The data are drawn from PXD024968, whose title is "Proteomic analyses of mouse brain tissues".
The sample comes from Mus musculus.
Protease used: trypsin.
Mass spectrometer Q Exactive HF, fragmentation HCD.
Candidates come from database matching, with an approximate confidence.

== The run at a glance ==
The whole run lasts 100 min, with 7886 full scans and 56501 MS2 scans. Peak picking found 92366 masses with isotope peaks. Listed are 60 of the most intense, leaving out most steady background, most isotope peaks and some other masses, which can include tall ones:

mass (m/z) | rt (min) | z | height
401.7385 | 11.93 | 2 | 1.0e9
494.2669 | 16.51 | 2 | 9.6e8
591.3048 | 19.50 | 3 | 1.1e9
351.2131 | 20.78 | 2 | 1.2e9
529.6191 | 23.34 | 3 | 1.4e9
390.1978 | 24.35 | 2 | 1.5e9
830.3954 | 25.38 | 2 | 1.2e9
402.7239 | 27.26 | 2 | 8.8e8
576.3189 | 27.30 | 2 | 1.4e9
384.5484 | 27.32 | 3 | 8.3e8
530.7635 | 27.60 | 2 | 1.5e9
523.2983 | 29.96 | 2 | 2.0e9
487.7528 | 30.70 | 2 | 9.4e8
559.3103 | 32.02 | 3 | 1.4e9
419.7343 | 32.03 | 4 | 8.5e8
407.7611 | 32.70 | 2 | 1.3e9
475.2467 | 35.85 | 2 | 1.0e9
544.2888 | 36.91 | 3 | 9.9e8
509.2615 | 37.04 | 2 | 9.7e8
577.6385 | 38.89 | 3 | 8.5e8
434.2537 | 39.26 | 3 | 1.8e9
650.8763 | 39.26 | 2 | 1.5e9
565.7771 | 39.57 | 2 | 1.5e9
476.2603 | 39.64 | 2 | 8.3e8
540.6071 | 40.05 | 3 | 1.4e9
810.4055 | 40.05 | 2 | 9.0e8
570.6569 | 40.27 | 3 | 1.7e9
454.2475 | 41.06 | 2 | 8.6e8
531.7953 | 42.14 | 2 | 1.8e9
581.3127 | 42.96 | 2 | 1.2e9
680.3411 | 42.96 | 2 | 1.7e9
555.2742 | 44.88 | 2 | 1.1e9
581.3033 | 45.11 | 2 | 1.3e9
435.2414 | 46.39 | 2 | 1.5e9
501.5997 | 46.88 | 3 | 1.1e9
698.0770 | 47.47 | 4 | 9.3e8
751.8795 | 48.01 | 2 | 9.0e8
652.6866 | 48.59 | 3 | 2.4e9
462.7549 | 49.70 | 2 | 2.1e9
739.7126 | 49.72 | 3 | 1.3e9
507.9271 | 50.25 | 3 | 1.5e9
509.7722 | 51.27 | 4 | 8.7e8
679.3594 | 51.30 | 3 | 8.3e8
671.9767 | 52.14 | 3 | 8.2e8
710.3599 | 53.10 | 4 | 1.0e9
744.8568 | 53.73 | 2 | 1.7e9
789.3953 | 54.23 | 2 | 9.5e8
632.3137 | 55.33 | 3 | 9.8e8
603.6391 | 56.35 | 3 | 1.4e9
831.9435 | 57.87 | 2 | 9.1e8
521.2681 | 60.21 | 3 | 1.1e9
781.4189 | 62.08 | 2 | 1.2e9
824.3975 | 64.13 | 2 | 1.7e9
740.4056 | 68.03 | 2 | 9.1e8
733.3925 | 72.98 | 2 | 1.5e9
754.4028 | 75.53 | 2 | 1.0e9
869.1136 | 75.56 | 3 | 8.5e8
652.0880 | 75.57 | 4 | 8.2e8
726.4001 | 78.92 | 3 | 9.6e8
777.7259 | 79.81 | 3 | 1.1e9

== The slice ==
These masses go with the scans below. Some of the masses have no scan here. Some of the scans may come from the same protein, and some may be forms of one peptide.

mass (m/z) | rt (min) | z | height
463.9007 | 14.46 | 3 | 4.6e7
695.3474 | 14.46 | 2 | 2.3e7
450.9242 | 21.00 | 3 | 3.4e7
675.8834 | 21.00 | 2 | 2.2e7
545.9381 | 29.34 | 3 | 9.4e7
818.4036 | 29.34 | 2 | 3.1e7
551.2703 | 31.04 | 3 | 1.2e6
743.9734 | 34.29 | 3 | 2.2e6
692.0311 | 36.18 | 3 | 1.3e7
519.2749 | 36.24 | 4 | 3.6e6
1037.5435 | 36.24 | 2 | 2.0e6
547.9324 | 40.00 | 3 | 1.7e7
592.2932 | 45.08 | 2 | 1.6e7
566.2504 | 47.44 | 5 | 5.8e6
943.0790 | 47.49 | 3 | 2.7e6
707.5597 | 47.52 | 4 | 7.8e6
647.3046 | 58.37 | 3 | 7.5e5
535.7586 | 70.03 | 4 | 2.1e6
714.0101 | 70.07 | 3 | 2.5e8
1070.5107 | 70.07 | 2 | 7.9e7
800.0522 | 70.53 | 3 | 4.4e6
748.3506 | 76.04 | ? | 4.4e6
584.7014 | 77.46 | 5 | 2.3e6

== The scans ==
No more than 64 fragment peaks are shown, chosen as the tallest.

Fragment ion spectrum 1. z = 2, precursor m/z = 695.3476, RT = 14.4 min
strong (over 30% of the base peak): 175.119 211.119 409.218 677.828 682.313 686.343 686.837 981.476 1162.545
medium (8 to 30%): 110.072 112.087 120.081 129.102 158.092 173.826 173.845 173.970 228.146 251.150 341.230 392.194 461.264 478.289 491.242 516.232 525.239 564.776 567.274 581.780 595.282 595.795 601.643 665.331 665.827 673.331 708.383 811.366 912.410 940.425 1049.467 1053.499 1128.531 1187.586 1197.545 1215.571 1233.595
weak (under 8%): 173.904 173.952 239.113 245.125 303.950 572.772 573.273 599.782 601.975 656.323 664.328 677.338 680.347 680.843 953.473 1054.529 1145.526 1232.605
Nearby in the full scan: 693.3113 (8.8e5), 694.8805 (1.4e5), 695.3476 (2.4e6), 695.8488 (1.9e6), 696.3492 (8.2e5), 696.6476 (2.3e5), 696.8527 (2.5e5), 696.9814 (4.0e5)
Suggested sequence: ARLHTESGEFSR (confidence 99%)
Source protein: Myosin-4 (Myh4, Q5SX39)
Peak identities: y_1 at 175.119, y_3 at 409.218, y_5 at 595.282, y_6 at 682.313, y_7 at 811.366, y_8 at 912.410, y_9 at 1049.467, y_9^2 at 525.239, y_10 at 1162.545, y_10^2 at 581.780, b_2 at 228.146, b_3 at 341.230, b_4 at 478.289, b_6 at 708.383, b_9 at 981.476, b_9^2 at 491.242, b_10 at 1128.531, b_10^2 at 564.776, b_11 at 1215.571, y_1-NH3 at 158.092, y_2-NH3 at 245.125, y_3-NH3 at 392.194, y_9-H2O^2 at 516.232, y_10-NH3 at 1145.526, y_10-H2O^2 at 572.772, y_10-NH3^2 at 573.273, b_2-NH3 at 211.119, b_4-NH3 at 461.264, b_11-NH3^2 at 599.782, a_11 at 1187.586, parent-H2O^2 at 686.343, parent-NH3^2 at 686.837, internal HT at 239.113, internal LH at 251.150, immonium H at 110.072, immonium R-NH3 at 112.087, immonium F at 120.081

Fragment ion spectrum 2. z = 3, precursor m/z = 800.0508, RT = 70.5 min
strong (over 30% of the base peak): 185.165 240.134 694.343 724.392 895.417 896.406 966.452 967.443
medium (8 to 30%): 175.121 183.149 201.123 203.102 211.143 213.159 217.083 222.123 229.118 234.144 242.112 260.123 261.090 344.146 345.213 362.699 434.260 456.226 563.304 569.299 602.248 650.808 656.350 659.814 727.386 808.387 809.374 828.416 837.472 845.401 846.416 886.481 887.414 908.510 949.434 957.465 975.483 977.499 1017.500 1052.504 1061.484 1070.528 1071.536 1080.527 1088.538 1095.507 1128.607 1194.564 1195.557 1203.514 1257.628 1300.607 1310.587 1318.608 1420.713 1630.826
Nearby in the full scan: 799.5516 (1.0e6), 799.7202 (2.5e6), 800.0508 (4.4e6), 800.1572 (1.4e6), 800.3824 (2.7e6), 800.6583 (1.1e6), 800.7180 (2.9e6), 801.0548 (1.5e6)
Suggested sequence: EKSELKMEIDDLASN[+0.9840]METVSK (confidence 95%)
Source protein: Myosin-4 (Myh4, Q5SX39)
Peak identities: y_2 at 234.144, y_4 at 434.260, y_5 at 563.304, y_6 at 694.343, y_7 at 809.374, y_8 at 896.406, y_9 at 967.443, y_10 at 1080.527, y_11 at 1195.557, y_12 at 1310.587, b_8 at 975.483, b_11 at 1318.608, b_11^2 at 659.814, y_9-H2O at 949.434, b_2-H2O at 240.134, b_5-H2O at 569.299, b_7-H2O at 828.416, b_8-H2O at 957.465, b_9-NH3 at 1071.536, b_11-H2O at 1300.607, b_11-H2O^2 at 650.808, internal TV at 201.123, internal SE at 217.083, internal ID at 229.118, internal ME at 261.090, internal IDD at 344.146

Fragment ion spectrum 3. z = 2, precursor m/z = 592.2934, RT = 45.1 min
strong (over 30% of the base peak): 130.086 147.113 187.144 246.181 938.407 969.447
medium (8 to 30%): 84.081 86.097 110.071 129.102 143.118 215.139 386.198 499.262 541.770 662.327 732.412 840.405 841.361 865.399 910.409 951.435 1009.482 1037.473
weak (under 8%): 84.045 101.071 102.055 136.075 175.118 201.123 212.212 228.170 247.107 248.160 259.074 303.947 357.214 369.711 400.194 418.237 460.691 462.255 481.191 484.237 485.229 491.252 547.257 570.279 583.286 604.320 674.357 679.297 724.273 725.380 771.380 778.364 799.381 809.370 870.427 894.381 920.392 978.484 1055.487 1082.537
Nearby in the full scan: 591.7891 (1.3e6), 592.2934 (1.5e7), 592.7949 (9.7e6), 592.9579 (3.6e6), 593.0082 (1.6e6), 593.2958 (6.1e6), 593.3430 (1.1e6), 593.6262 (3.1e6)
Suggested sequence: TLEDQLSEVK + a sodium ion in place of a proton (+21.982 Da) (site open) (confidence 90%)
Source protein: Myosin-4 (Myh4, Q5SX39)
Peak identities: y_1 at 147.113, y_2 at 246.181, y_4 at 462.255, y_7 at 840.405, y_8 at 969.447, y_8^2 at 485.229, y_9 at 1082.537, y_9^2 at 541.770, b_2 at 215.139, b_4 at 481.191, b_7 at 809.370, b_8 at 938.407, b_9 at 1037.473, y_1-H2O at 129.102, y_1-NH3 at 130.086, y_2-H2O at 228.170, y_3-H2O at 357.214, y_8-H2O at 951.435, b_8-H2O at 920.392, a_2 at 187.144, a_8 at 910.409, a_9 at 1009.482, parent-H2O^2 at 583.286, internal LS at 201.123, immonium E-H2O at 84.045, immonium K-NH3 at 84.081, immonium L/I at 86.097, immonium Q at 101.071, immonium E at 102.055

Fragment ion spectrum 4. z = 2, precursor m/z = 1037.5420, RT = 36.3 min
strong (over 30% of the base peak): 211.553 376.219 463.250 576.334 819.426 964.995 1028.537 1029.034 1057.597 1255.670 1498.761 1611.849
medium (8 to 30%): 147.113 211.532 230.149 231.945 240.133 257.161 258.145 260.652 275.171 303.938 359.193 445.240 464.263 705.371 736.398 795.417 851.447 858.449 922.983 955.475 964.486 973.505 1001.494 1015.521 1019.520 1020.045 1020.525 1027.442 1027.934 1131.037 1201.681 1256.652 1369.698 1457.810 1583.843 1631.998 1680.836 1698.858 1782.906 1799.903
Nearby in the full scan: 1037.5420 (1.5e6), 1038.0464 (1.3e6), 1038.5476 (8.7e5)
Suggested sequence: TKEEEQQRLINELSTQK (confidence 99%)
Source protein: Myosin-4 (Myh4, Q5SX39)
Peak identities: y_1 at 147.113, y_2 at 275.171, y_3 at 376.219, y_4 at 463.250, y_5 at 576.334, y_6 at 705.371, y_7 at 819.426, y_10 at 1201.681, y_12 at 1457.810, y_14^2 at 858.449, y_15^2 at 922.983, b_2 at 230.149, b_3 at 359.193, b_10 at 1255.670, b_11 at 1369.698, b_12 at 1498.761, b_13 at 1611.849, b_14 at 1698.858, b_15 at 1799.903, b_16^2 at 964.486, y_2-H2O at 257.161, y_2-NH3 at 258.145, y_4-H2O at 445.240, b_14-H2O at 1680.836, b_15-NH3 at 1782.906, b_16-H2O^2 at 955.475, a_13 at 1583.843, parent-H2O^2 at 1028.537, parent-NH3^2 at 1029.034, b_16^2 isotope at 964.995

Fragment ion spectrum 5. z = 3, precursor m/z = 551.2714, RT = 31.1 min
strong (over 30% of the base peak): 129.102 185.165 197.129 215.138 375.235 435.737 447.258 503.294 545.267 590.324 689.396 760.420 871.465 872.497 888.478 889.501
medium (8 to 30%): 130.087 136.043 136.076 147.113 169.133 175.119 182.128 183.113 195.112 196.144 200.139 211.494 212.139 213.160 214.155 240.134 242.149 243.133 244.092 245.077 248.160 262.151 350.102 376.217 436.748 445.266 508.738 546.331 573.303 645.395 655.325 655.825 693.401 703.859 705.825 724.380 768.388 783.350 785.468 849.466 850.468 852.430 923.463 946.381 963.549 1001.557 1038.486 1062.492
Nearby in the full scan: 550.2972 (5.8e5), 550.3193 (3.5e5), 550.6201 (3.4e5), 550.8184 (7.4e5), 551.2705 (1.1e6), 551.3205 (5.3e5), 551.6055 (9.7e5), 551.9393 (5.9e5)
Suggested sequence: QLDEKDAM[+31.9898]VSQLSR (confidence 90%)
Source protein: Myosin-4 (Myh4, Q5SX39)
Peak identities: y_1 at 175.119, y_2 at 262.151, y_3 at 375.235, y_4 at 503.294, y_5 at 590.324, y_6 at 689.396, y_7 at 852.430, y_8 at 923.463, y_9 at 1038.486, y_12^2 at 705.825, b_2 at 242.149, y_5-NH3 at 573.303, b_7-NH3 at 783.350, b_8-NH3 at 946.381, a_2 at 214.155, parent-H2O^3 at 545.267, internal DAM[+31.9898] at 350.102

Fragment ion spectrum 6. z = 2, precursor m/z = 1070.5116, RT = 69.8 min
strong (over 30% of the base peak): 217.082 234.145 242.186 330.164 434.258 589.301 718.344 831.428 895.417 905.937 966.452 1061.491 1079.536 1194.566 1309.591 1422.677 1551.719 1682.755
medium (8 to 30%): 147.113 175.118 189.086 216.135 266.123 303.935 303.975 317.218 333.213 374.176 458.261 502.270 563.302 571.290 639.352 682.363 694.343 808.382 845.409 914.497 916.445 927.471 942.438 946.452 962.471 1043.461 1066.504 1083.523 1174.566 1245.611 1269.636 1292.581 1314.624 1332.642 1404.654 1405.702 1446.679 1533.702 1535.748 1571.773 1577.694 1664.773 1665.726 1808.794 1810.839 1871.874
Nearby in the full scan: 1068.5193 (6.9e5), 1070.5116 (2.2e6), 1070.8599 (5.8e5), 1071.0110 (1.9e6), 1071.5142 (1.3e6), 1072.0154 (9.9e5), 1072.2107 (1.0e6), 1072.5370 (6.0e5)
Compared with scan 2, this peptide measures about 258.12 Da lighter. Shared peaks include scan 2's y_2, y_4, y_5 and y_6.
Suggested sequence: SELKMEIDDLASNMETVSK (confidence 99%)
Source protein: Myosin-4 (Myh4, Q5SX39)
Peak identities: y_1 at 147.113, y_2 at 234.145, y_3 at 333.213, y_4 at 434.258, y_5 at 563.302, y_6 at 694.343, y_7 at 808.382, y_8 at 895.417, y_9 at 966.452, y_10 at 1079.536, y_11 at 1194.566, y_12 at 1309.591, y_13 at 1422.677, y_14 at 1551.719, y_15 at 1682.755, y_16 at 1810.839, y_16^2 at 905.937, y_17^2 at 962.471, b_2 at 217.082, b_3 at 330.164, b_4 at 458.261, b_5 at 589.301, b_6 at 718.344, b_7 at 831.428, b_8 at 946.452, b_9 at 1061.491, b_10 at 1174.566, b_11 at 1245.611, b_12 at 1332.642, b_13 at 1446.679, b_14 at 1577.694, y_2-H2O at 216.135, y_12-NH3 at 1292.581, y_13-H2O at 1404.654, y_14-H2O at 1533.702, y_15-NH3 at 1665.726, b_5-H2O at 571.290, b_9-H2O at 1043.461, b_12-H2O at 1314.624, a_2 at 189.086, internal LK at 242.186, internal MEI at 374.176, internal ELKM at 502.270

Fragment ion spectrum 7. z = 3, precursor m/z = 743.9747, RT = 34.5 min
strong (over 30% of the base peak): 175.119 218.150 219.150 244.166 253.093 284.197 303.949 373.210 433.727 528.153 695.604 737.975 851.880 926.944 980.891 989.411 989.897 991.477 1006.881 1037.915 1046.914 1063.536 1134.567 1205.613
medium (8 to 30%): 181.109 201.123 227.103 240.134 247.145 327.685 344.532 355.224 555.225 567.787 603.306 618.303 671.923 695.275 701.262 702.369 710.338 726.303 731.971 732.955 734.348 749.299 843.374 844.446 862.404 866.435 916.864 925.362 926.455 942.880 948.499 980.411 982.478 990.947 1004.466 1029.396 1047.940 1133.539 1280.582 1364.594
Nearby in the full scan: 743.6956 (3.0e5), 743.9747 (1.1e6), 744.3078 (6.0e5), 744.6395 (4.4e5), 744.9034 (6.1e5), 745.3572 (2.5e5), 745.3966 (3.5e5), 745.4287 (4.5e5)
Suggested sequence: HDC[+57.0215]DLLREQYEEEQEAK with a potassium ion in place of a proton (+37.956 Da) (unlocalised) (confidence 40%)
Source protein: Myosin-4 (Myh4, Q5SX39) (or a close relative), if the peptide is right
Peak identities: y_2 at 218.150, y_13^2 at 851.880, y_15^2 at 989.411, y_16^2 at 1046.914, b_2 at 253.093, b_4 at 528.153, b_11^2 at 749.299, b_15^2 at 1006.881, y_2-NH3 at 201.123, y_13-NH3^2 at 843.374, y_15-H2O^2 at 980.411, y_15-NH3^2 at 980.891, y_16-H2O^2 at 1037.915, parent-H2O^3 at 737.975

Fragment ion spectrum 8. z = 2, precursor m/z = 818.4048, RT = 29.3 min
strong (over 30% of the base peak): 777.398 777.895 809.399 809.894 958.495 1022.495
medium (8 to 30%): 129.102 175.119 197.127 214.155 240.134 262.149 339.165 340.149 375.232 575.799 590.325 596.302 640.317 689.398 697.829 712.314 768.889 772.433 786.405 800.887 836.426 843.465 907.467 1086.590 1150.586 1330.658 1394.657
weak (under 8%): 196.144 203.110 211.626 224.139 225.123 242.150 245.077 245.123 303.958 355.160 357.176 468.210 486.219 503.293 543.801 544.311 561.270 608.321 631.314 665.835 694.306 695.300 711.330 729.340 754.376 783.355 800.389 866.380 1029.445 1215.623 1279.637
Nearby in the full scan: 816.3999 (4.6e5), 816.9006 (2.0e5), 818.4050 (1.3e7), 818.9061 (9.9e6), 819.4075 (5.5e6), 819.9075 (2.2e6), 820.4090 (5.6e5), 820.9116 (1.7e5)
Relative to scan 5, the neutral mass is about 16.00 Da lighter. Recurring here: that scan's b_2, y_1, y_2, y_3, y_4, y_5 and y_6. Moved by the same mass, divided by the ion's charge: that scan's y_7 to 836.426, y_8 to 907.467, y_9 to 1022.495, y_12^2 to 697.829.
Suggested sequence: QLDEKDAM[+15.9949]VSQLSR (confidence 99%)
Source protein: Myosin-4 (Myh4, Q5SX39)
Peak identities: y_1 at 175.119, y_2 at 262.149, y_3 at 375.232, y_4 at 503.293, y_5 at 590.325, y_6 at 689.398, y_7 at 836.426, y_8 at 907.467, y_9 at 1022.495, y_10 at 1150.586, y_10^2 at 575.799, y_11 at 1279.637, y_11^2 at 640.317, y_12 at 1394.657, y_12^2 at 697.829, y_13^2 at 754.376, b_2 at 242.150, b_3 at 357.176, b_4 at 486.219, b_6 at 729.340, b_7 at 800.389, y_2-NH3 at 245.123, y_7-CH4SO at 772.433, y_8-CH4SO at 843.465, y_9-CH4SO at 958.495, y_10-CH4SO at 1086.590, y_10-CH4SO^2 at 543.801, y_11-CH4SO^2 at 608.321, y_11-H2O^2 at 631.314, y_12-CH4SO at 1330.658, y_12-CH4SO^2 at 665.835, b_2-H2O at 224.139, b_2-NH3 at 225.123, b_3-H2O at 339.165, b_3-NH3 at 340.149, b_4-H2O at 468.210, b_5-H2O at 596.302, b_6-H2O at 711.330, b_6-NH3 at 712.314, b_7-NH3 at 783.355, b_9-NH3 at 1029.445, a_2 at 214.155, parent-CH4SO^2 at 786.405, parent-H2O^2 at 809.399, parent-NH3^2 at 809.894, internal DE at 245.077

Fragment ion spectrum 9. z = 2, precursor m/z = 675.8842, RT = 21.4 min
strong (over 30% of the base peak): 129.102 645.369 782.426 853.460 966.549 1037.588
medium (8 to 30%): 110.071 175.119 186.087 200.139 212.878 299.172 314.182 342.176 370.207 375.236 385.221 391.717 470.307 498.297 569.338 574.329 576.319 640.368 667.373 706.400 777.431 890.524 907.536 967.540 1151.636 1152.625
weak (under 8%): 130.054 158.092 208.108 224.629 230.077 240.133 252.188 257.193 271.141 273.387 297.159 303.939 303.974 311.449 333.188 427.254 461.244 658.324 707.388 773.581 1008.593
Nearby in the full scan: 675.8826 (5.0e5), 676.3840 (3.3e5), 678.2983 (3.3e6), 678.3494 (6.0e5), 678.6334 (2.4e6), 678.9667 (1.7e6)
Suggested sequence: AKNALAHALQSAR (confidence 99%)
Source protein: Myosin-4 (Myh4, Q5SX39) (or a close relative)
Peak identities: y_1 at 175.119, y_3 at 333.188, y_4 at 461.244, y_5 at 574.329, y_6 at 645.369, y_7 at 782.426, y_7^2 at 391.717, y_8 at 853.460, y_9 at 966.549, y_10 at 1037.588, y_11 at 1151.636, y_11^2 at 576.319, y_12^2 at 640.368, b_2 at 200.139, b_3 at 314.182, b_4 at 385.221, b_5 at 498.297, b_6 at 569.338, b_7 at 706.400, b_8 at 777.431, b_9 at 890.524, y_1-NH3 at 158.092, b_3-NH3 at 297.159, a_5 at 470.307, parent-NH3^2 at 667.373, internal NA at 186.087, internal NAL at 299.172, internal NALA at 370.207, immonium H at 110.071

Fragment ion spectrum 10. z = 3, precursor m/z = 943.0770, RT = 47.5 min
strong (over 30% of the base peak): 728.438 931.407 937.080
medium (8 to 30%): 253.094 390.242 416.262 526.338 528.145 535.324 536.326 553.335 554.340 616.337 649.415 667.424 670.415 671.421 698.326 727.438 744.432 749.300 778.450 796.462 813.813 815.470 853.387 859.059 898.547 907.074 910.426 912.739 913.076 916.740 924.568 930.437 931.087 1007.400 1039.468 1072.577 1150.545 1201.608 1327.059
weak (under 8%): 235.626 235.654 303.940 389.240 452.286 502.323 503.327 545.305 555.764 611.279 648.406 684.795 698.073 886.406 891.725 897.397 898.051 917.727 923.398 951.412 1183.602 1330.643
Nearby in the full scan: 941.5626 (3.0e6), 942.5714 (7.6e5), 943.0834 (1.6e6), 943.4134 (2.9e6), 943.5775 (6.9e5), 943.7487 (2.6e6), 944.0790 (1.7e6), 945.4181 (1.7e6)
Suggested sequence: HDC[+57.0215]DLLREQYEEEQEAKAELQR with a calcium ion in place of two protons (+37.947 Da); the site is not settled (confidence 90%)
Source protein: Myosin-4 (Myh4, Q5SX39) (or a close relative)
Peak identities: y_3 at 416.262, y_4 at 545.305, y_5 at 616.337, y_6 at 744.432, y_7 at 815.470, y_9 at 1072.577, y_10 at 1201.608, y_11 at 1330.643, y_18^2 at 1150.545, y_21^3 at 897.397, b_2 at 253.094, b_4 at 528.145, b_7 at 910.426, b_8 at 1039.468, b_11^2 at 749.300, b_12^2 at 813.813, b_21^2 at 1327.059, y_10-H2O at 1183.602, parent-H2O^3 at 937.080

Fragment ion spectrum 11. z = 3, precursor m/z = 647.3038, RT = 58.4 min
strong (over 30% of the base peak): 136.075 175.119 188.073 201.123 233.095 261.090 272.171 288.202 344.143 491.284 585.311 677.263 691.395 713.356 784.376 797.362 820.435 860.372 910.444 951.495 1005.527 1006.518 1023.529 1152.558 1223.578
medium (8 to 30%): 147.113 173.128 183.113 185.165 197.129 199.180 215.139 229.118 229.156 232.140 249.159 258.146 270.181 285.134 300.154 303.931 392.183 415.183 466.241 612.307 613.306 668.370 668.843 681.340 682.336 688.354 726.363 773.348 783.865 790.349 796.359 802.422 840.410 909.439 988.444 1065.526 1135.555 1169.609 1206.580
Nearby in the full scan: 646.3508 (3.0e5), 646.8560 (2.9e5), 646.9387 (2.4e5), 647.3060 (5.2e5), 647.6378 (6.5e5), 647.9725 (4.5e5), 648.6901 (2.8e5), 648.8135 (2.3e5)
Suggested sequence: MEIDDLASNMETVSK[+58.0055]AK (confidence 65%); else MEIDDLASNMETVSKAK[+58.0055] (confidence 5%)
Too few site-determining ions to place the modification firmly.
Source protein: Myosin-4 (Myh4, Q5SX39), if the peptide is right
Peak identities under the best match: y_1 at 147.113, y_4 at 491.284, y_6 at 691.395, y_7 at 820.435, y_8 at 951.495, y_9 at 1065.526, y_10 at 1152.558, y_11 at 1223.578, y_11^2 at 612.307, y_12^2 at 668.843, y_13^2 at 726.363, y_14^2 at 783.865, y_15^2 at 840.410, b_2 at 261.090, y_2-NH3 at 201.123, y_7-H2O at 802.422, y_11-NH3 at 1206.580, a_2 at 233.095, internal DLA at 300.154, internal IDD at 344.143, internal DDLA at 415.183

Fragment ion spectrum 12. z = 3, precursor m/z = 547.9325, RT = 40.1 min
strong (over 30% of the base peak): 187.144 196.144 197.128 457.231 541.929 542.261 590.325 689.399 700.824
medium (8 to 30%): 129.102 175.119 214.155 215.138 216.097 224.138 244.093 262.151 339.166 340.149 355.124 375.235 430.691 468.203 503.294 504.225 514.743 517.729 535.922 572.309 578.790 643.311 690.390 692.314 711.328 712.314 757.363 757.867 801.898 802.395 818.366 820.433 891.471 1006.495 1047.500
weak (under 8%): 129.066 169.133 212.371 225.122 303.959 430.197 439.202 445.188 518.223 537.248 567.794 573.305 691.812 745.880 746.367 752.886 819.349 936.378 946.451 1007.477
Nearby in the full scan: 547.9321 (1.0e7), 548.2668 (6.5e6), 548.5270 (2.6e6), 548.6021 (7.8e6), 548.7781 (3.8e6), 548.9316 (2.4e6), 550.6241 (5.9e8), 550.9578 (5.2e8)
Against scan 8, the neutral mass is about 5.98 Da heavier. The peaks in common include that scan's y_1, y_2, y_3, y_4, y_5 and y_6. Moved by the same mass, divided by the ion's charge: that scan's y_11^2 to 643.311, y_12^2 to 700.824, y_13^2 to 757.363.
Suggested sequence: QLDEKDAMVSQLSR, carrying a sodium ion in place of a proton (+21.982 Da) at an undetermined site (confidence 90%)
Source protein: Myosin-4 (Myh4, Q5SX39)
Peak identities: y_1 at 175.119, y_2 at 262.151, y_3 at 375.235, y_4 at 503.294, y_5 at 590.325, y_6 at 689.399, y_7 at 820.433, y_8 at 891.471, y_9 at 1006.495, y_10^2 at 567.794, y_11^2 at 643.311, y_12^2 at 700.824, y_13^2 at 757.363, y_5-H2O at 572.309, y_5-NH3 at 573.305, y_12-H2O^2 at 691.812, y_12-NH3^2 at 692.314, b_2-H2O at 224.138, b_2-NH3 at 225.122, b_3-H2O at 339.166, b_3-NH3 at 340.149, b_8-NH3 at 936.378, b_8-H2O^2 at 468.203, b_9-H2O^2 at 517.729, b_9-NH3^2 at 518.223, a_2 at 214.155, parent-H2O^3 at 541.929, parent-NH3^3 at 542.261, internal SQ at 216.097, y_13^2 isotope at 757.867

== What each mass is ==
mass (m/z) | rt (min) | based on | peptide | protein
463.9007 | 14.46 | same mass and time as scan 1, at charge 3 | ARLHTESGEFSR | Myh4
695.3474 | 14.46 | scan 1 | ARLHTESGEFSR | Myh4
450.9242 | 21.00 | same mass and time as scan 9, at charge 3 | AKNALAHALQSAR | Myh4 (or a close relative)
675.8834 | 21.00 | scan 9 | AKNALAHALQSAR | Myh4 (or a close relative)
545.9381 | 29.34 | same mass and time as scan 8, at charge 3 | QLDEKDAM[+15.9949]VSQLSR | Myh4
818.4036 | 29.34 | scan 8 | QLDEKDAM[+15.9949]VSQLSR | Myh4
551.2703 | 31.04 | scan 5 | QLDEKDAM[+31.9898]VSQLSR | Myh4
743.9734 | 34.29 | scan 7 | HDC[+57.0215]DLLREQYEEEQEAK with a potassium ion in place of a proton (+37.956 Da); the site is not settled (only a guess) | Myh4 (or a close relative), if the peptide is right
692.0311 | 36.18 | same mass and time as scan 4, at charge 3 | TKEEEQQRLINELSTQK | Myh4
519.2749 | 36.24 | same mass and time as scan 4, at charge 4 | TKEEEQQRLINELSTQK | Myh4
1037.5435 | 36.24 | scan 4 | TKEEEQQRLINELSTQK | Myh4
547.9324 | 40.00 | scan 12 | QLDEKDAMVSQLSR + a sodium ion in place of a proton (+21.982 Da) (site open) | Myh4
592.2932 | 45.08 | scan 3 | TLEDQLSEVK plus a sodium ion in place of a proton (+21.982 Da), site not determined | Myh4
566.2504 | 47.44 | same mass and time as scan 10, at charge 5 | HDC[+57.0215]DLLREQYEEEQEAKAELQR with a calcium ion in place of two protons (+37.947 Da) (unlocalised) | Myh4 (or a close relative)
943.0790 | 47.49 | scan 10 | HDC[+57.0215]DLLREQYEEEQEAKAELQR + a calcium ion in place of two protons (+37.947 Da) (site open) | Myh4 (or a close relative)
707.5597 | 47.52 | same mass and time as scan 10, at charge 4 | HDC[+57.0215]DLLREQYEEEQEAKAELQR + a calcium ion in place of two protons (+37.947 Da) (site open) | Myh4 (or a close relative)
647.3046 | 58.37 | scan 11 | MEIDDLASNMETVSK[+58.0055]AK (uncertain) | Myh4, if the peptide is right
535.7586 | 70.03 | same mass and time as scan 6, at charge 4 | SELKMEIDDLASNMETVSK | Myh4
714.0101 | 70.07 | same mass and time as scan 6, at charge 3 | SELKMEIDDLASNMETVSK | Myh4
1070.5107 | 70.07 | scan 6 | SELKMEIDDLASNMETVSK | Myh4
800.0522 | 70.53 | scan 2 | EKSELKMEIDDLASN[+0.9840]METVSK | Myh4
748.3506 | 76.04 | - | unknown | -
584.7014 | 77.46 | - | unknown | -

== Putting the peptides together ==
- Scans 1, 2, 3, 4, 5, 6, 8, 9, 10 and 12: 8 peptides of Myosin-4 (Myh4, Q5SX39). These scans cover residues 1224-1244, 1255-1307 and 1329-1363 of its 1939 residues. 2 of the peptides could also come from a close relative. Scans 7 and 11 may belong here too.